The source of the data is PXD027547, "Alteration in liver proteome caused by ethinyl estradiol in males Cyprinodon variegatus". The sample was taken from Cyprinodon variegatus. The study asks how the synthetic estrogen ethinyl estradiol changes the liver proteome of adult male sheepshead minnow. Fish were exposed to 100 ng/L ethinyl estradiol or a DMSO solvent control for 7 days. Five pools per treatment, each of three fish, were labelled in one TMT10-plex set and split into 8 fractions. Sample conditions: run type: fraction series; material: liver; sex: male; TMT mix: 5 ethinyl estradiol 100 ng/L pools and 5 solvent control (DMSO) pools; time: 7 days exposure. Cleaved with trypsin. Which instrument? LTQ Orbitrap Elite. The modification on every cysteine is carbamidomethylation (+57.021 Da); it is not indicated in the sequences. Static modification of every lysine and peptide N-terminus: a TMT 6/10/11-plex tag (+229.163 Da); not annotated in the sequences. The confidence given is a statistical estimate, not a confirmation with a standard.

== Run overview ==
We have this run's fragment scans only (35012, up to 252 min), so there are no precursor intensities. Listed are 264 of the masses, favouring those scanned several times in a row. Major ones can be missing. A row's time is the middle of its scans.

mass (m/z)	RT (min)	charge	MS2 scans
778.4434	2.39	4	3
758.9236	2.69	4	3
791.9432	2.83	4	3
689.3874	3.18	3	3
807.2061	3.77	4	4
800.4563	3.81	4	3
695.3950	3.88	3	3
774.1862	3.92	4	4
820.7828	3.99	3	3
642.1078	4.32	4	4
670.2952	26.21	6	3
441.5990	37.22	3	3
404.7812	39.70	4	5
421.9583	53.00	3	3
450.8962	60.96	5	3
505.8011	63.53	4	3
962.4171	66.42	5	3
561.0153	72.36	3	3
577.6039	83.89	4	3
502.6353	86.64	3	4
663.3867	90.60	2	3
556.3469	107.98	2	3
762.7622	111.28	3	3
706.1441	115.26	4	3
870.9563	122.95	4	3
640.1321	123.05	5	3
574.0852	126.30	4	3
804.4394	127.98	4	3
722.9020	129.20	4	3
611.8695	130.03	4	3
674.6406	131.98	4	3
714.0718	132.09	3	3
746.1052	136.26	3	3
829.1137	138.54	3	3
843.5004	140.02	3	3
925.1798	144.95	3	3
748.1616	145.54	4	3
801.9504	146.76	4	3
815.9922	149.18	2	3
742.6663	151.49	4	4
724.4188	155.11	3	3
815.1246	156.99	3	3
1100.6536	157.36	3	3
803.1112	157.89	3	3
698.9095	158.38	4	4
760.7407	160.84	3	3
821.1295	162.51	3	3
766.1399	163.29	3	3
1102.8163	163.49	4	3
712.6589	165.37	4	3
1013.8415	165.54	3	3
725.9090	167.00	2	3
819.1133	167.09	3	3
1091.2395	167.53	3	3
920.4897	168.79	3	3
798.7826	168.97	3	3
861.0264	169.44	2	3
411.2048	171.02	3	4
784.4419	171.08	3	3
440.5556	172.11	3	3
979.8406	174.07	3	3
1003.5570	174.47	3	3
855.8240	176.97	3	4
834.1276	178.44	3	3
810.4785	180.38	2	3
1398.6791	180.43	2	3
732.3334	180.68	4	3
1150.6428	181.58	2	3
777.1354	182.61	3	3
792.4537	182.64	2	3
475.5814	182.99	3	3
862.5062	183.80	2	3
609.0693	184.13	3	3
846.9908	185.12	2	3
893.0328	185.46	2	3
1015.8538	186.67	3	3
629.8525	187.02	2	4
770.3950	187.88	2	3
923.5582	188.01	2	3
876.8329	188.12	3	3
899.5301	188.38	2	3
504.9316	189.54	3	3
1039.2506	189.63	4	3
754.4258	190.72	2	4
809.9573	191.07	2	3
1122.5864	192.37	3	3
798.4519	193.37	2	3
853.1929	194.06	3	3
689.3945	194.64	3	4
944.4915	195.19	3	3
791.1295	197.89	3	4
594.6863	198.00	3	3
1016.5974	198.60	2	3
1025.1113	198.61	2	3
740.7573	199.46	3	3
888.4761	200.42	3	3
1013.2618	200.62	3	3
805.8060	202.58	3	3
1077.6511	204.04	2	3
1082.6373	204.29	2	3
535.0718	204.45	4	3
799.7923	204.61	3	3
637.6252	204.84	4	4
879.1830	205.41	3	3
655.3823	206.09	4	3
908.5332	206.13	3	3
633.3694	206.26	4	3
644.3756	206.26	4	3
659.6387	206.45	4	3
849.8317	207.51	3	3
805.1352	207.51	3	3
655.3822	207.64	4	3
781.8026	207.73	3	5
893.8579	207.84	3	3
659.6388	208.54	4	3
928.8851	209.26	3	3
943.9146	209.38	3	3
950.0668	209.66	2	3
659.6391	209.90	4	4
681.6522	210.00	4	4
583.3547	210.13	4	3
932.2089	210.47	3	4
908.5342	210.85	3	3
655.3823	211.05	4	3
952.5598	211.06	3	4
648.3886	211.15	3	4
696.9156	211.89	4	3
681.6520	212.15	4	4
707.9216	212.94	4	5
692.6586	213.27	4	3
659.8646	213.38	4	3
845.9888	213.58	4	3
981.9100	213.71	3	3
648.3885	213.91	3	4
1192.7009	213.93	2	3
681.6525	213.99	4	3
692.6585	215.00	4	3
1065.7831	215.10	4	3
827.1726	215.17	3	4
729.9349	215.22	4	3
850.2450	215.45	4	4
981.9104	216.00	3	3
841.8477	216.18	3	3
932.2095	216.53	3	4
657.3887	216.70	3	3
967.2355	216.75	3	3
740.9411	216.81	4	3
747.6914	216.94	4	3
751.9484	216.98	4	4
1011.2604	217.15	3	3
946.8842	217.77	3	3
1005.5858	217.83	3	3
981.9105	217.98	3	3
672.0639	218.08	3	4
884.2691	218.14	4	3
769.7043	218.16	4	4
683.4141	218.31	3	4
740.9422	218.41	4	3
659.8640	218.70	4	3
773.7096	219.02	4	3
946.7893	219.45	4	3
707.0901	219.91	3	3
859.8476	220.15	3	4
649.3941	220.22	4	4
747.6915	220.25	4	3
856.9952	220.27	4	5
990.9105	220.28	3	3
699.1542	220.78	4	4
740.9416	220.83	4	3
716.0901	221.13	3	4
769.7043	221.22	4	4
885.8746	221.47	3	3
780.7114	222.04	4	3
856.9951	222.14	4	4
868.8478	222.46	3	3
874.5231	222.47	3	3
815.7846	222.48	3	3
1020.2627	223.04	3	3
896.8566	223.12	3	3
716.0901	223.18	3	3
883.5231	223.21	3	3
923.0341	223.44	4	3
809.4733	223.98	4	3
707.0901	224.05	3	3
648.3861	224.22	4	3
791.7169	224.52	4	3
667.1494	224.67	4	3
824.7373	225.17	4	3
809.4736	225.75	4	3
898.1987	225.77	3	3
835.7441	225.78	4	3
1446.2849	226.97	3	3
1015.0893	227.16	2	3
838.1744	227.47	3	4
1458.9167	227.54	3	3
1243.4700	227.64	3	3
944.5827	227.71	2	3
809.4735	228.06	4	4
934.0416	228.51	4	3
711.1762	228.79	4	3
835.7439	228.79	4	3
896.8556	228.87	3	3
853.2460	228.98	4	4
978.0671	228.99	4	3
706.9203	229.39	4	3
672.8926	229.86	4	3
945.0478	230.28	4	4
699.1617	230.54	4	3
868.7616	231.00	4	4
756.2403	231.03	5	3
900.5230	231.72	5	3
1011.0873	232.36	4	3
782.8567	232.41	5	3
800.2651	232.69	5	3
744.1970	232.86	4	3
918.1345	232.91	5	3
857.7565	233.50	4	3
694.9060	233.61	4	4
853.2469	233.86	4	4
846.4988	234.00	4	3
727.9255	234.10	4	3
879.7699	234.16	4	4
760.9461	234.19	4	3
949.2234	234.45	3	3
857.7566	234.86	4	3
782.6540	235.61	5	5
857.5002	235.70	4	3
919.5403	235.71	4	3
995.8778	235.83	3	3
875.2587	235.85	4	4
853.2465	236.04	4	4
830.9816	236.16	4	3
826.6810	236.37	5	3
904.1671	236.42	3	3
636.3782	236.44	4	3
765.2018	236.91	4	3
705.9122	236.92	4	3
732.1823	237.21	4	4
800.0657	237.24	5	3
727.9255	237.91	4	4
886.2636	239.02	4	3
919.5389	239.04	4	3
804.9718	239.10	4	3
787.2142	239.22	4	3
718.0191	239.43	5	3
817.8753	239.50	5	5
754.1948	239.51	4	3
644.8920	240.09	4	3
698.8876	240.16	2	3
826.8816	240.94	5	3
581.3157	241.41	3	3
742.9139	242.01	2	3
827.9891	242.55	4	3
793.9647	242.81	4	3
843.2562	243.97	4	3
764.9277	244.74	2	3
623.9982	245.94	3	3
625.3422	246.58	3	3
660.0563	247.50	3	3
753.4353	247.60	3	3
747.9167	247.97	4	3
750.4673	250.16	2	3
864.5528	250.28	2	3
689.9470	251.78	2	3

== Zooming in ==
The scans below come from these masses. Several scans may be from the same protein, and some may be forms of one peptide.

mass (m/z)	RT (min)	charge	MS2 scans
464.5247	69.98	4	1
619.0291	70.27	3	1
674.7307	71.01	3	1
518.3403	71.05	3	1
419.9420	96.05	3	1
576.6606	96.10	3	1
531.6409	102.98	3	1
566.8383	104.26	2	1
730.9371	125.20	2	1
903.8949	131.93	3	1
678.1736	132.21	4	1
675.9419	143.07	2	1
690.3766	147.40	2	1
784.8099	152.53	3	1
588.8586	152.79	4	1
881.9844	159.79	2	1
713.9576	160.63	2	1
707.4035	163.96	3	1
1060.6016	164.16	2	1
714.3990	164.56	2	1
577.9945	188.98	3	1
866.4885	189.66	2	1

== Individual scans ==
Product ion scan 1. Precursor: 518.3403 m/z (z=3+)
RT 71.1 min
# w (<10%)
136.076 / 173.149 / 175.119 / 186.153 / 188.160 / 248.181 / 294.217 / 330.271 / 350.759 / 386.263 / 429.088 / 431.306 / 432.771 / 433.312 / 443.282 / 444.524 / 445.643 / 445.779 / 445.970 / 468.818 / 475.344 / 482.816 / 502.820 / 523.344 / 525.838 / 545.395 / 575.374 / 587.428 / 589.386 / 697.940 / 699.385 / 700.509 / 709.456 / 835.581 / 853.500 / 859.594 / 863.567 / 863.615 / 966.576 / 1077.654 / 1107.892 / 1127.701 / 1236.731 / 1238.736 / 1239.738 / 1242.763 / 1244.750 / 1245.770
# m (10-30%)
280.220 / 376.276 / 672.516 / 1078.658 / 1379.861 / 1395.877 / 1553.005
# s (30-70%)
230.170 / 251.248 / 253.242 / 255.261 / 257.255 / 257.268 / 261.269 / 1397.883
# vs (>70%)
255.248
Best hit: KIYTNVK (confident)
Fragment matches:
136.076 imm Y
230.170 cleaved tag
294.217 b1++
350.759 b2++
376.276 y1+
475.344 y2+
482.816 b4++
587.428 b1+
589.386 y3+
672.516 a2+
700.509 b2+
835.581 a3+
853.500 y5+
863.567 b3+
966.576 y6+
1078.658 b5+
1553.005 p+

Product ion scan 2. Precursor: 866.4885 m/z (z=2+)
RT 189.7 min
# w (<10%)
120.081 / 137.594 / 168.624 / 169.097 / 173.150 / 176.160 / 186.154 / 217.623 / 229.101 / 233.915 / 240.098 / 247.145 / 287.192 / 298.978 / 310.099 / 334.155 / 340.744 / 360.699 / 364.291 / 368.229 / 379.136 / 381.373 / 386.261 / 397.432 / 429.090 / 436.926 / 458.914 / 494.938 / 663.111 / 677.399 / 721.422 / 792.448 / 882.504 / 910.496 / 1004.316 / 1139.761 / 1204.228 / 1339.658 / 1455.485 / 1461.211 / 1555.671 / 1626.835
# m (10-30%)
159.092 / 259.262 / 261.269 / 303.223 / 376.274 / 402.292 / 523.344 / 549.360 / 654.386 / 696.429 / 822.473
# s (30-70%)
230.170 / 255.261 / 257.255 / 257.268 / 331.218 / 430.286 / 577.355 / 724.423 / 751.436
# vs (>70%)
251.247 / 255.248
Best hit: TVFFWAPMFK (confident)
Fragment matches:
120.081 imm F
159.092 imm W
230.170 cleaved tag
303.223 a1+
331.218 b1+
376.274 y1+
402.292 a2+
430.286 b2+
523.344 y2+
549.360 a3+
577.355 b3+
654.386 y3+
696.429 a4+
724.423 b4+
751.436 y4+
822.473 y5+
882.504 a5+
910.496 b5+

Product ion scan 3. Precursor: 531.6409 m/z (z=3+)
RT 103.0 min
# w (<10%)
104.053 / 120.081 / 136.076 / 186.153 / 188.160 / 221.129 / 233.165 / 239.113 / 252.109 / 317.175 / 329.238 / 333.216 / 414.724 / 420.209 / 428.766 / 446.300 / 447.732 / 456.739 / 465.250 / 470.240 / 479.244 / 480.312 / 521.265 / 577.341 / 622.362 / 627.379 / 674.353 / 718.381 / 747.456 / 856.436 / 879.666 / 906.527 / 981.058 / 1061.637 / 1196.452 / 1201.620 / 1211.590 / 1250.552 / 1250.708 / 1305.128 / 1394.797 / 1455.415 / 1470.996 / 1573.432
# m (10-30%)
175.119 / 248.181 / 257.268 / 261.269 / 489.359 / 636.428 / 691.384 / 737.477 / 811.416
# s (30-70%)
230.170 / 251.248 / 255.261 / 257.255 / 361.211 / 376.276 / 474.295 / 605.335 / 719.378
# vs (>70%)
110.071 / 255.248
Best hit: MLMNHTFIK (confident)
Fragment matches:
104.053 imm M
110.071 imm H
120.081 imm F
230.170 cleaved tag
239.113 int HT
252.109 int NH
333.216 a1+
361.211 b1+
376.276 y1+
420.209 b5-NH3++
428.766 y5-H2O++
446.300 a2+
470.240 b6-H2O++
474.295 b2+
479.244 b6++
489.359 y2+
577.341 a3+
605.335 b3+
636.428 y3+
691.384 a4+
719.378 b4+
737.477 y4+
856.436 b5+

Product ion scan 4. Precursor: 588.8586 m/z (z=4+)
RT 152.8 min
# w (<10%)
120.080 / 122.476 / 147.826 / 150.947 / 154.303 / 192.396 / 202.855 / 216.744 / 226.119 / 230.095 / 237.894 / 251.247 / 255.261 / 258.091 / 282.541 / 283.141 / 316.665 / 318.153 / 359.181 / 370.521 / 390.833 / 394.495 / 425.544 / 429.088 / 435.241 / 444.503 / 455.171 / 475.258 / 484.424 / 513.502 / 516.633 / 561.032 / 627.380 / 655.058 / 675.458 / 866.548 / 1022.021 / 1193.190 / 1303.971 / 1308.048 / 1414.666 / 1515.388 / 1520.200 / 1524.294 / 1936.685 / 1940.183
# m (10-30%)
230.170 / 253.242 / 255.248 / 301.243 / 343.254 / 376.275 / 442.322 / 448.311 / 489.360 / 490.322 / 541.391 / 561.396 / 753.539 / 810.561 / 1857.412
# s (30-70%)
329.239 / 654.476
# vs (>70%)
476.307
Best hit: LVVLVGPQVSAPCQSVLK (confident)
Fragment matches:
230.170 cleaved tag
283.141 int GPQ
343.254 b1+
376.275 y1+
442.322 b2+
489.360 y2+
541.391 b3+
654.476 b4+
675.458 y4+
753.539 b5+
810.561 b6+

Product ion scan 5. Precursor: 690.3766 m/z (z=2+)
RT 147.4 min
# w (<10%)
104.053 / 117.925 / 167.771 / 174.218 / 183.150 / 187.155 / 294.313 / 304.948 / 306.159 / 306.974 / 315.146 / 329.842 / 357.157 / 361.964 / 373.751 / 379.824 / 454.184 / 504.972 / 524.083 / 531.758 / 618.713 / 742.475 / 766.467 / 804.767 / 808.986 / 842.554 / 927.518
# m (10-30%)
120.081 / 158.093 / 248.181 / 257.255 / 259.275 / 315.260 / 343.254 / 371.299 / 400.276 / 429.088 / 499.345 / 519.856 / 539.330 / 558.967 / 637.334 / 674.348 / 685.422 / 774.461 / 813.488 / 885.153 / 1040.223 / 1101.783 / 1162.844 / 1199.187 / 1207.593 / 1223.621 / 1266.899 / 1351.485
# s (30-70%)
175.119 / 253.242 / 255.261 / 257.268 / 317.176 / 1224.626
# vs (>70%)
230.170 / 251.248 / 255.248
Best hit: LGVWQNFMR (confident)
Fragment matches:
104.053 imm M
120.081 imm F
158.093 y1-NH3+
175.119 y1+
230.170 cleaved tag
306.159 y2+
315.260 a1+
343.254 b1+
400.276 b2+
499.345 b3+
685.422 b4+
813.488 b5+
927.518 b6+

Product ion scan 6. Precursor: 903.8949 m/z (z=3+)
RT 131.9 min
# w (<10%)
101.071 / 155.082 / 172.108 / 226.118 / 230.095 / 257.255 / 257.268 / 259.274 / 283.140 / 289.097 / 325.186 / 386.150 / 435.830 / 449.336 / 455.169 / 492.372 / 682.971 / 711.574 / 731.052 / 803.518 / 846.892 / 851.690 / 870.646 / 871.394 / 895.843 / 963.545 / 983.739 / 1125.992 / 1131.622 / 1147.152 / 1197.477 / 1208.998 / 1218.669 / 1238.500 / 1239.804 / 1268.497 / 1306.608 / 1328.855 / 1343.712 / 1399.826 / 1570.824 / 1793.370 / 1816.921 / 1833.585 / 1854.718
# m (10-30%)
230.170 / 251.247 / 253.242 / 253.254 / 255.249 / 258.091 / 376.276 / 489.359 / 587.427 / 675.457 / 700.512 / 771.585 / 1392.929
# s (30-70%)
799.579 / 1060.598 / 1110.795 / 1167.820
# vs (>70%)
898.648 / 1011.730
Relative to scan 4, this peptide measures about 357.26 Da heavier. Shared peaks include scan 4's y1+, y2+ and y4+. Shifted by that mass: that scan's b1+ to 700.512 (b2+ here), b2+ to 799.579 (b3+ here), b3+ to 898.648 (b4+ here), b4+ to 1011.730 (b5+ here), b5+ to 1110.795 (b6+ here).
Best hit: KLVVLVGPQVSAPCQSVLK (confident)
Fragment matches:
101.071 imm Q
155.082 int GP
226.118 int PQ
230.095 int PC-CO
230.170 cleaved tag
258.091 int PC
283.140 int GPQ
289.097 int CQ
325.186 int PQV
376.276 y1+
386.150 int PCQ
489.359 y2+
587.427 b1+
675.457 y4+
700.512 b2+
771.585 a3+
799.579 b3+
803.518 y5+
870.646 a4+
898.648 b4+
963.545 y6+
983.739 a5+
1011.730 b5+
1060.598 y7+
1110.795 b6+
1167.820 b7+
1218.669 y9+
1392.929 b9+

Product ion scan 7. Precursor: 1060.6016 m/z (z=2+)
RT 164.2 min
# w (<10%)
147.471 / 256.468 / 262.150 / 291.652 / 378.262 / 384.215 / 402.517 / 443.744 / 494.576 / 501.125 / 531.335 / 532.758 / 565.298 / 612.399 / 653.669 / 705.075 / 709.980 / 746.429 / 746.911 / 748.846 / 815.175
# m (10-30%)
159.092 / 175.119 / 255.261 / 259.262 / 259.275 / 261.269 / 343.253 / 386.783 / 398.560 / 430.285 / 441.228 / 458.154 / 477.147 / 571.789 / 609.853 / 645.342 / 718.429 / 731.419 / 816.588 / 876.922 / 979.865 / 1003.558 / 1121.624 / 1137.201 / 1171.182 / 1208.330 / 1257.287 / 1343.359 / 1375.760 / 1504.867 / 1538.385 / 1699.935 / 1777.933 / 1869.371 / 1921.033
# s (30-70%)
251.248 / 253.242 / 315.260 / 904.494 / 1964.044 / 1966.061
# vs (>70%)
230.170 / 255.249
Best hit: LSTSQSAVLTATGLIWSR (confident)
Fragment matches:
159.092 imm W
175.119 y1+
230.170 cleaved tag
262.150 y2+
315.260 a1+
343.253 b1+
430.285 b2+
531.335 b3+
718.429 a5+
731.419 y6+
746.429 b5+
904.494 b7+
1003.558 b8+
1777.933 y17+

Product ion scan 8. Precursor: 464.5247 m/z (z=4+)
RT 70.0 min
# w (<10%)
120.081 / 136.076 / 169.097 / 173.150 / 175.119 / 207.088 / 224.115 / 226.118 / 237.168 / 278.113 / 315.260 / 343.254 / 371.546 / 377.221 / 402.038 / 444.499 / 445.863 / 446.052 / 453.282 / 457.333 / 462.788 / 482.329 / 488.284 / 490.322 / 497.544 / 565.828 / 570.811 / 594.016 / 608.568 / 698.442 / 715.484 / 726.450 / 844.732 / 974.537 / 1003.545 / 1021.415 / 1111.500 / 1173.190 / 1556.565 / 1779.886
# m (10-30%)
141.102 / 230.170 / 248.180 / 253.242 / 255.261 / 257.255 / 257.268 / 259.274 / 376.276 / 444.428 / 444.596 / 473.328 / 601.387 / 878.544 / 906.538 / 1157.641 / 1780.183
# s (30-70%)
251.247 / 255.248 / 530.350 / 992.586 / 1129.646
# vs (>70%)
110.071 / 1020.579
Best hit: LRPFYNHPAGPK (confident)
Fragment matches:
110.071 imm H
120.081 imm F
136.076 imm Y
141.102 int PA-CO
169.097 int PA
226.118 int PAG
230.170 cleaved tag
237.168 y2++
278.113 int YN
315.260 a1+
343.254 b1+
376.276 y1+
473.328 y2+
482.329 b2-NH3+
530.350 y3+
570.811 b7-NH3++
601.387 y4+
698.442 y5+
726.450 b4-NH3+
878.544 a5+
906.538 b5+
992.586 a6+
1020.579 b6+
1129.646 a7+
1157.641 b7+

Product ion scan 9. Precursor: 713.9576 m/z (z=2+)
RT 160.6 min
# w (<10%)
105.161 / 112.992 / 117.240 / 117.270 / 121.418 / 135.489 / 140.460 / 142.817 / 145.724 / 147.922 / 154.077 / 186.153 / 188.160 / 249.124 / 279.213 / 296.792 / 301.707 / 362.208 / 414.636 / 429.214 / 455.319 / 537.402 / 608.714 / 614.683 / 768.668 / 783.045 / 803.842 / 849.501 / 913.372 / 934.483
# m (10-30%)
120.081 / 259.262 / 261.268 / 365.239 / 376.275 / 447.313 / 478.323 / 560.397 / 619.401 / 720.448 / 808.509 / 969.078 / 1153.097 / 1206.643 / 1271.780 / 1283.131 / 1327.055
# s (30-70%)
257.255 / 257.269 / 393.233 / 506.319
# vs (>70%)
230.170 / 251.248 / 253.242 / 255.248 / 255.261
Best hit: YLITFLAK (confident)
Fragment matches:
120.081 imm F
230.170 cleaved tag
362.208 int ITF
365.239 a1+
376.275 y1+
393.233 b1+
447.313 y2+
478.323 a2+
506.319 b2+
560.397 y3+
619.401 b3+
720.448 b4+
808.509 y5+
849.501 b5-H2O+

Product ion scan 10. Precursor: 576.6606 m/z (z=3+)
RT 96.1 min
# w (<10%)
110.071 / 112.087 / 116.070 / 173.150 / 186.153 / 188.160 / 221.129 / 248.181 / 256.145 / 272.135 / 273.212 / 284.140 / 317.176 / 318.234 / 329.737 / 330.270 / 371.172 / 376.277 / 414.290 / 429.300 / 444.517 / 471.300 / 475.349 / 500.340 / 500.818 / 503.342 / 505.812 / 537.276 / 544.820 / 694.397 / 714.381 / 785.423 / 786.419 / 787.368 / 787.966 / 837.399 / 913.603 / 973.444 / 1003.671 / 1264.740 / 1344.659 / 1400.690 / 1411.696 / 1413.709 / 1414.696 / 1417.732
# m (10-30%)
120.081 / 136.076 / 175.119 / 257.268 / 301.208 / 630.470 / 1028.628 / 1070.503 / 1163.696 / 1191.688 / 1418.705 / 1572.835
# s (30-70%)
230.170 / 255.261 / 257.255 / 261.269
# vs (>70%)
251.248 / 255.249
Best hit: AKPWSYTFNR (confident)
Fragment matches:
112.087 imm R-NH3
120.081 imm F
136.076 imm Y
175.119 y1+
230.170 cleaved tag
272.135 y2-NH3+
273.212 a1+
301.208 b1+
329.737 b2++
371.172 int PWS
471.300 b4++
505.812 b5-H2O++
537.276 y4+
630.470 a2+
714.381 y9++
787.368 y6+
973.444 y7+
1028.628 b5+
1070.503 y8+
1163.696 a6+
1191.688 b6+

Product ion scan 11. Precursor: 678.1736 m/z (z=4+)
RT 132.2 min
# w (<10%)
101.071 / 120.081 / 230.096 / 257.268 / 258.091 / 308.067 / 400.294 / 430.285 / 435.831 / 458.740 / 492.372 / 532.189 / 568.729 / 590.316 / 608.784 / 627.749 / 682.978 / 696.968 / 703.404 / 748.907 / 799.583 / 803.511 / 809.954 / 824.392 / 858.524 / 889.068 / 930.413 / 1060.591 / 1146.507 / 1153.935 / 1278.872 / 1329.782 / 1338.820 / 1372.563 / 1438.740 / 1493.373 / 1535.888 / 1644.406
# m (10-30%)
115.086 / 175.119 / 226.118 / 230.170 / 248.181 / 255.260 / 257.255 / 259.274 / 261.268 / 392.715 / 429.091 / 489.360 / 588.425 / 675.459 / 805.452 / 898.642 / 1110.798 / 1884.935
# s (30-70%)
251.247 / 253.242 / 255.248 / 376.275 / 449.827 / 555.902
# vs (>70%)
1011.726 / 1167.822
Same neutral mass as scan 6, at another charge and at about the same time. The peaks in common include that scan's b5+, b6+, b7+, y1+, y2+, y4+, y5+ and y7+.
Best hit: KLVVLVGPQVSAPCQSVLK (confident)
Fragment matches:
101.071 imm Q
226.118 int PQ
230.096 int PC-CO
230.170 cleaved tag
258.091 int PC
376.275 y1+
400.294 b3++
449.827 b4++
489.360 y2+
555.902 b6++
588.425 y3+
675.459 y4+
696.968 b9++
799.583 b3+
803.511 y5+
898.642 b4+
1011.726 b5+
1060.591 y7+
1110.798 b6+
1167.822 b7+

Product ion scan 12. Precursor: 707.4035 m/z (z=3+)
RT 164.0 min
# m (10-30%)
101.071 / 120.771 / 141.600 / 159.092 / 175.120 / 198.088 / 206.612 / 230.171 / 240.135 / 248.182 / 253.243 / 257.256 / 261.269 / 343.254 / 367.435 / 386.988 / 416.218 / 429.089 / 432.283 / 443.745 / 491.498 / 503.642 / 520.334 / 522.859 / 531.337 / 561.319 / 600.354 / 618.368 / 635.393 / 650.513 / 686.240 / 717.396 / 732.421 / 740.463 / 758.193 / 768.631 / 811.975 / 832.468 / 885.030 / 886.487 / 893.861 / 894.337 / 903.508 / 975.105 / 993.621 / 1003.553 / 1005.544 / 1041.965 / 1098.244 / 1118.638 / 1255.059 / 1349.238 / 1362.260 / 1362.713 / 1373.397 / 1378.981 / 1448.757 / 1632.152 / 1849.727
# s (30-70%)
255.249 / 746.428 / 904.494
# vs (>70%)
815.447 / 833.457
Same neutral mass as scan 7, in a different charge state and at about the same time. The peaks in common include scan 7's b1+, b3+, b5+, b7+, b8+ and y1+.
Best hit: LSTSQSAVLTATGLIWSR (confident)
Fragment matches:
101.071 imm Q
159.092 imm W
175.120 y1+
230.171 cleaved tag
343.254 b1+
443.745 y8-NH3++
531.337 b3+
561.319 y4+
600.354 b4-H2O+
618.368 b4+
746.428 b5+
815.447 b6-H2O+
832.468 y7+
833.457 b6+
886.487 b7-H2O+
903.508 y8+
904.494 b7+
1003.553 b8+

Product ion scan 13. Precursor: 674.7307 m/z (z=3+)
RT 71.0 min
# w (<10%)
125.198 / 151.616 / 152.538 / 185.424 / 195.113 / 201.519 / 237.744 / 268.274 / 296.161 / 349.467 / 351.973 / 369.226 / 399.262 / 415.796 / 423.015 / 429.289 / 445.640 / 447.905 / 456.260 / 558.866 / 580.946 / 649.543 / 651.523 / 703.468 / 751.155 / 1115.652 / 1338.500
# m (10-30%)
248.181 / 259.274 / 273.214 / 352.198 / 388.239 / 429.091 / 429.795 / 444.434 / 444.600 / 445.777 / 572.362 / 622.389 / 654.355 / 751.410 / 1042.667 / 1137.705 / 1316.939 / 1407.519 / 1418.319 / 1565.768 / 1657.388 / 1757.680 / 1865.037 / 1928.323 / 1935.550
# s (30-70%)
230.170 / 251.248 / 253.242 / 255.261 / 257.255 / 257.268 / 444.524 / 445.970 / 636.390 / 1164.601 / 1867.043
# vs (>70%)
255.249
Best hit: ASLKPSTQPPTSPPR (confident)
Fragment matches:
230.170 cleaved tag
273.214 a1+
352.198 y3-NH3+
369.226 y3+
388.239 b2+
429.795 b4++
456.260 y4+
572.362 b7++
636.390 b8++
654.355 y6+
751.410 y7+
1042.667 b6+
1164.601 y11+

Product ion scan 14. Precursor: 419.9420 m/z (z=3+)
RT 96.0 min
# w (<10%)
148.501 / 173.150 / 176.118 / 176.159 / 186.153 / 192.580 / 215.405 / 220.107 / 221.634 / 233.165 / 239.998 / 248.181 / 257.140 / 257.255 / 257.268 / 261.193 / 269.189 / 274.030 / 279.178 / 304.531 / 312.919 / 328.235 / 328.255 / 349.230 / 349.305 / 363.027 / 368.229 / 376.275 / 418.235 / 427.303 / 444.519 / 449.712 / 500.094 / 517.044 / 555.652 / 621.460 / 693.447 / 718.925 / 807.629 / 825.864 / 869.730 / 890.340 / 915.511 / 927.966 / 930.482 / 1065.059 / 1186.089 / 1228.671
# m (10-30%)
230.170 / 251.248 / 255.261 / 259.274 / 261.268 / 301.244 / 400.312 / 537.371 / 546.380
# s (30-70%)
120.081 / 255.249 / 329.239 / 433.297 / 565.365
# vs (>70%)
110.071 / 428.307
Best hit: VVHFLGK (confident)
Fragment matches:
110.071 imm H
120.081 imm F
230.170 cleaved tag
301.244 a1+
329.239 b1+
376.275 y1+
400.312 a2+
428.307 b2+
433.297 y2+
537.371 a3+
546.380 y3+
565.365 b3+
693.447 y4+

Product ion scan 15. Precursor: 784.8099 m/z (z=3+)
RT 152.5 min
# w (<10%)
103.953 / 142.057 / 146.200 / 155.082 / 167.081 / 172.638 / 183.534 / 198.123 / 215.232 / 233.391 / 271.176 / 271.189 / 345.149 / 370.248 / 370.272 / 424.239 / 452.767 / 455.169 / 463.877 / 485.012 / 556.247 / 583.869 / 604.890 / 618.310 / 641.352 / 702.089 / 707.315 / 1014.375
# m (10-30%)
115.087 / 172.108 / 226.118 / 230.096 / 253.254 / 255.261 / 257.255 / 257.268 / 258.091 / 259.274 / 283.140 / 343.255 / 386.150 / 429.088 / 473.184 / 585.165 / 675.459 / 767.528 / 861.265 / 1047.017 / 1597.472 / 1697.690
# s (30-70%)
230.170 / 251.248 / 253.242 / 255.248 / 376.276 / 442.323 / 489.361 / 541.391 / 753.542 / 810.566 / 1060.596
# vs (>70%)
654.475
The same neutral mass as scan 4, at another charge and at about the same time. Recurring here: that scan's b2+, b3+, b4+, b5+, b6+, y1+, y2+ and y4+.
Best hit: LVVLVGPQVSAPCQSVLK (confident)
Fragment matches:
155.082 int GP
198.123 int PQ-CO
226.118 int PQ
230.096 int PC-CO
230.170 cleaved tag
258.091 int PC
283.140 int GPQ
343.255 b1+
376.276 y1+
386.150 int PCQ
442.323 b2+
473.184 int PCQS
489.361 y2+
541.391 b3+
654.475 b4+
675.459 y4+
753.542 b5+
810.566 b6+
1060.596 y7+

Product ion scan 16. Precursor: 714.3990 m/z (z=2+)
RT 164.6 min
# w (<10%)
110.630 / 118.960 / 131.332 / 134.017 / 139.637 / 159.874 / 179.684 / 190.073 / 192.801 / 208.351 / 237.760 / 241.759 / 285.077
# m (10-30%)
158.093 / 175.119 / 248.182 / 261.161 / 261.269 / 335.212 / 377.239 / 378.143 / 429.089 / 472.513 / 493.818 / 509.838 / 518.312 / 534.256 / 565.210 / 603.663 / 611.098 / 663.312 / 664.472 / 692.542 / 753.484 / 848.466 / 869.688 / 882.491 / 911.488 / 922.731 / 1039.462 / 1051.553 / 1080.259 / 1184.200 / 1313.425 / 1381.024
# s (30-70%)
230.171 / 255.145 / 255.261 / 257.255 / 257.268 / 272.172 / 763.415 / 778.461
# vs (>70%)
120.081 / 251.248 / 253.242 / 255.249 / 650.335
Best hit: FSADLFFVPR (confident)
Fragment matches:
120.081 imm F
158.093 y1-NH3+
175.119 y1+
230.171 cleaved tag
255.145 y2-NH3+
272.172 y2+
377.239 b1+
518.312 y4+
650.335 b4+
763.415 b5+
778.461 y6+
1051.553 y9+

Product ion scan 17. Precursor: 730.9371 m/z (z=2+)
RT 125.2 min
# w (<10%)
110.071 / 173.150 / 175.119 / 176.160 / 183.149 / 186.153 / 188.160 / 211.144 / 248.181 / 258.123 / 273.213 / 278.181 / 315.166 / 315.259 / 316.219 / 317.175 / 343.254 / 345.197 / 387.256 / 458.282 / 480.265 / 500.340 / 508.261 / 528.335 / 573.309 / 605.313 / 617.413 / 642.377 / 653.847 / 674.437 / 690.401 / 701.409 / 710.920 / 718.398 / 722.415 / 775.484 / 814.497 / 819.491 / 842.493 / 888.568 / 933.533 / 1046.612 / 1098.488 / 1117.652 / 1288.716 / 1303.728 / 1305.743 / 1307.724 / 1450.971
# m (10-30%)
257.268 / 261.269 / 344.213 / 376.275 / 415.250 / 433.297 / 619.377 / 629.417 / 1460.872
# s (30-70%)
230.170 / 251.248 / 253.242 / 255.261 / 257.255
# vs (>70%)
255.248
Best hit: NALNSLWGK (confident)
Fragment matches:
230.170 cleaved tag
316.219 a1+
344.213 b1+
376.275 y1+
387.256 a2+
415.250 b2+
433.297 y2+
500.340 a3+
528.335 b3+
619.377 y3+
642.377 b4+
722.415 p-NH3++
814.497 a6+
819.491 y5+
842.493 b6+
933.533 y6+
1046.612 y7+
1117.652 y8+

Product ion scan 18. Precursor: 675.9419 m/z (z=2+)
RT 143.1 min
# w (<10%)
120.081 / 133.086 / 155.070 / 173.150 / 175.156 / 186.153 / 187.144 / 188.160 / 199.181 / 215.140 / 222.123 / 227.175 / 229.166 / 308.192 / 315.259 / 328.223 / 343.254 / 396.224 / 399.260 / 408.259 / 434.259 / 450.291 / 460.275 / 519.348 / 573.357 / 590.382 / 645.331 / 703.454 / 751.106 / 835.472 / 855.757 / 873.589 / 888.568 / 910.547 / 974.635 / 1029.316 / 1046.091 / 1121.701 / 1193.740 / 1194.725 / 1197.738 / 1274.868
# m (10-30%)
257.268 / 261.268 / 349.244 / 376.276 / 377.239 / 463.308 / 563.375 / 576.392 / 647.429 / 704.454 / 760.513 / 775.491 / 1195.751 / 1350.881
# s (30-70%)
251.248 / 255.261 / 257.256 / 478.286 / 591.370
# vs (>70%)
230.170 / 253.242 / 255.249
Best hit: FTIIALSK (confident)
Fragment matches:
120.081 imm F
230.170 cleaved tag
328.223 int TII
349.244 a1+
376.276 y1+
377.239 b1+
399.260 int TIIA
450.291 a2+
460.275 b2-H2O+
463.308 y2+
478.286 b2+
563.375 a3+
573.357 b3-H2O+
576.392 y3+
591.370 b3+
647.429 y4+
704.454 b4+
760.513 y5+
775.491 b5+
873.589 y6+
888.568 b6+
974.635 y7+
1350.881 p+

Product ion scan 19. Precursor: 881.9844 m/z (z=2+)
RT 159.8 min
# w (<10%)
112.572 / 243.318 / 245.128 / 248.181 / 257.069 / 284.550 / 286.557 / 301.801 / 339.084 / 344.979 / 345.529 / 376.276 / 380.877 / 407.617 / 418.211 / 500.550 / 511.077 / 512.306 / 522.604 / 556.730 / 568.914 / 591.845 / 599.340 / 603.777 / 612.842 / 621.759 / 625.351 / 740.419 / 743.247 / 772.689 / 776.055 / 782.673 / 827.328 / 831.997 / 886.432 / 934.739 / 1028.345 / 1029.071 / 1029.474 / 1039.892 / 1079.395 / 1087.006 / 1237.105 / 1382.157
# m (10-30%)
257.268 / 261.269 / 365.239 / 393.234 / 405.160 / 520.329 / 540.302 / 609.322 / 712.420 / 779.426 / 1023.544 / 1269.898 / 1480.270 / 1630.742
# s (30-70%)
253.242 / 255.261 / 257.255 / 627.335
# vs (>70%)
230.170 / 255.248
Best hit: YFSLPFCVGSK (confident)
Fragment matches:
230.170 cleaved tag
365.239 a1+
376.276 y1+
393.234 b1+
405.160 int PFC
512.306 a2+
520.329 y3+
540.302 b2+
599.340 a3+
609.322 b3-H2O+
627.335 b3+
712.420 a4+
740.419 b4+
779.426 y5+
1023.544 y7+

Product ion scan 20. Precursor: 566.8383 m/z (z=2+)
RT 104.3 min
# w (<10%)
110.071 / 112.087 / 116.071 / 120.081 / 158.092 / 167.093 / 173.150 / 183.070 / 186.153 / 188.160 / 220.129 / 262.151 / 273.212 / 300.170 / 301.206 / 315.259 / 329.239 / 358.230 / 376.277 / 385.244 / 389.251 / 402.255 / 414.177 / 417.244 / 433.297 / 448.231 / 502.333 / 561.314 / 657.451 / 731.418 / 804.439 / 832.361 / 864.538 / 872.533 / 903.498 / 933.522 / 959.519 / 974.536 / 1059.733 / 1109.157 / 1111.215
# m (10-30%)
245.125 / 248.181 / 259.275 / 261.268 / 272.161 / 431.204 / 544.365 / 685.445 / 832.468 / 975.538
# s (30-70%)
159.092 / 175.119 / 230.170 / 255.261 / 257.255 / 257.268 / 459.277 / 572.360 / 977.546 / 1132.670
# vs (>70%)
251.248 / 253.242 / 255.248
Against scan 7, this peptide measures about 987.53 Da lighter. The peaks in common include that scan's y1+, y2+ and y6+.
Best hit: ATGLIWSR (confident)
Fragment matches:
112.087 imm R-NH3
158.092 y1-NH3+
159.092 imm W
175.119 y1+
230.170 cleaved tag
245.125 y2-NH3+
262.151 y2+
272.161 int TGL
273.212 a1+
301.206 b1+
385.244 int TGLI
402.255 b2+
431.204 y3-NH3+
448.231 y3+
459.277 b3+
544.365 a4+
561.314 y4+
572.360 b4+
657.451 a5+
685.445 b5+
731.418 y6+
832.468 y7+
1132.670 p+

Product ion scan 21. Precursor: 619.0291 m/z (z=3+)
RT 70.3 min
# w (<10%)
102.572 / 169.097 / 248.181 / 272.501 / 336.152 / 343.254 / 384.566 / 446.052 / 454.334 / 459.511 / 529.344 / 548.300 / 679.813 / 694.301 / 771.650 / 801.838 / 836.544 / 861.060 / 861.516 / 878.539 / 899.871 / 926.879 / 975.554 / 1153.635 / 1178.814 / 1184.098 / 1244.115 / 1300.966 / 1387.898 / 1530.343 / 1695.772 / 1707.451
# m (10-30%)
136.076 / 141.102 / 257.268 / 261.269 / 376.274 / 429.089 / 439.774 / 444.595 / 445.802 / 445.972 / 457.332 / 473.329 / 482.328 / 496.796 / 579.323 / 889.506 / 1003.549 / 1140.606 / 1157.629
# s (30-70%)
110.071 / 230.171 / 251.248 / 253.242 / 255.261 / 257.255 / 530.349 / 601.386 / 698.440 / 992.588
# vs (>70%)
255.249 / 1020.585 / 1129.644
Same neutral mass as scan 8, at another charge and at about the same time. The peaks in common include that scan's b1+, b6+, b7+, y1+, y2+, y3+, y4+ and y5+.
Best hit: LRPFYNHPAGPK (confident)
Fragment matches:
110.071 imm H
136.076 imm Y
230.171 cleaved tag
343.254 b1+
376.274 y1+
473.329 y2+
482.328 b2-NH3+
530.349 y3+
548.300 y8-NH3++
579.323 b7++
601.386 y4+
698.440 y5+
889.506 b5-NH3+
992.588 a6+
1003.549 b6-NH3+
1020.585 b6+
1129.644 a7+
1140.606 b7-NH3+
1157.629 b7+

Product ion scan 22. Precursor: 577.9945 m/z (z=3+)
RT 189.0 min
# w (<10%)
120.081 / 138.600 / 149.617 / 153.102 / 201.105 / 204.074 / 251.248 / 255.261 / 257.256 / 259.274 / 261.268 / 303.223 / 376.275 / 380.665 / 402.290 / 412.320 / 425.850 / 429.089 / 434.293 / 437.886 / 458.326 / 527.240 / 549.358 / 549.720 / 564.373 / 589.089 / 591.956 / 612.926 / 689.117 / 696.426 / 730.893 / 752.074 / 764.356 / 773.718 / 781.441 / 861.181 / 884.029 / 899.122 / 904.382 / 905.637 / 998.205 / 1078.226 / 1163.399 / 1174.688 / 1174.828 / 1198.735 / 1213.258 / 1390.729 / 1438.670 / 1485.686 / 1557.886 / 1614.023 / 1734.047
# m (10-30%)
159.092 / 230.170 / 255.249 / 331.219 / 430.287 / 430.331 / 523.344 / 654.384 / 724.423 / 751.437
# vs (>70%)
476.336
The same neutral mass as scan 2, at another charge. Recurring here: that scan's b1+, b2+, b4+, y1+, y2+, y3+ and y4+.
Best hit: TVFFWAPMFK (confident)
Fragment matches:
120.081 imm F
159.092 imm W
230.170 cleaved tag
303.223 a1+
331.219 b1+
376.275 y1+
402.290 a2+
430.287 b2+
523.344 y2+
549.358 a3+
654.384 y3+
696.426 a4+
724.423 b4+
751.437 y4+

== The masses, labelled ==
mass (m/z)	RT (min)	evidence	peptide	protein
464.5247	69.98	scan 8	LRPFYNHPAGPK	Mitochondrial pyruvate carrier (A0A3Q2E8Q8)
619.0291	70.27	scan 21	LRPFYNHPAGPK	Mitochondrial pyruvate carrier (A0A3Q2E8Q8)
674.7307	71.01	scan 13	ASLKPSTQPPTSPPR	Rho GTPase-activating protein 1-like (A0A3Q2CZL5)
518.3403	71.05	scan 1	KIYTNVK	Transmembrane 9 superfamily member (A0A3Q2CEX6)
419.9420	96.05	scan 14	VVHFLGK	glycogenin glucosyltransferase (A0A3Q2G089)
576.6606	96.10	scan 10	AKPWSYTFNR	glycogenin glucosyltransferase (A0A3Q2G089)
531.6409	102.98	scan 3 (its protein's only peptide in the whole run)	MLMNHTFIK	Dual specificity mitogen-activated protein kinase kinase 2 (A0A3Q2D8C9) (rests on one peptide)
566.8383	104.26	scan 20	ATGLIWSR	Mitochondrial pyruvate carrier (A0A3Q2E8Q8)
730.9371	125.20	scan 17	NALNSLWGK	EIF3E
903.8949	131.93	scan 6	KLVVLVGPQVSAPCQSVLK	glycogenin glucosyltransferase (A0A3Q2G089)
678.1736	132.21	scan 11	KLVVLVGPQVSAPCQSVLK	glycogenin glucosyltransferase (A0A3Q2G089)
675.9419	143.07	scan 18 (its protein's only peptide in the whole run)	FTIIALSK	Ubiquitin carboxyl-terminal hydrolase (A0A3Q2GR27) (rests on one peptide)
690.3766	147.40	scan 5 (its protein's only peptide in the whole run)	LGVWQNFMR	Peroxiredoxin-like 2A (A0A3Q2D0Y5) (rests on one peptide)
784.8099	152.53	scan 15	LVVLVGPQVSAPCQSVLK	glycogenin glucosyltransferase (A0A3Q2G089)
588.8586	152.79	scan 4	LVVLVGPQVSAPCQSVLK	glycogenin glucosyltransferase (A0A3Q2G089)
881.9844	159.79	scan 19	YFSLPFCVGSK	Transmembrane 9 superfamily member (A0A3Q2CEX6)
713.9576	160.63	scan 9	YLITFLAK	Rho GTPase-activating protein 1-like (A0A3Q2CZL5)
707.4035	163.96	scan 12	LSTSQSAVLTATGLIWSR	Mitochondrial pyruvate carrier (A0A3Q2E8Q8)
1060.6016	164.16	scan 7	LSTSQSAVLTATGLIWSR	Mitochondrial pyruvate carrier (A0A3Q2E8Q8)
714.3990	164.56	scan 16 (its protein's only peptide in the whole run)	FSADLFFVPR	Protein archease (A0A3Q2FUE1) (rests on one peptide)
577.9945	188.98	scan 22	TVFFWAPMFK	Mitochondrial pyruvate carrier (A0A3Q2E8Q8)
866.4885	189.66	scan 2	TVFFWAPMFK	Mitochondrial pyruvate carrier (A0A3Q2E8Q8)

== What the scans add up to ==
- Scans 1 and 19: 2 peptides of Transmembrane 9 superfamily member (A0A3Q2CEX6). These scans cover residues 57-67 and 578-584 of its 586 residues.
- Scans 2, 7, 8, 12, 20, 21 and 22: 4 peptides of Mitochondrial pyruvate carrier (A0A3Q2E8Q8). These scans cover residues 23-44 and 62-79 of its 126 residues.
- Scans 4, 6, 10, 11, 14 and 15: 4 peptides of glycogenin glucosyltransferase (A0A3Q2G089). These scans cover residues 34-52 and 210-226 of its 337 residues.
- Scans 9 and 13: 2 peptides of Rho GTPase-activating protein 1-like (A0A3Q2CZL5). These scans cover residues 216-230 and 367-374 of its 429 residues.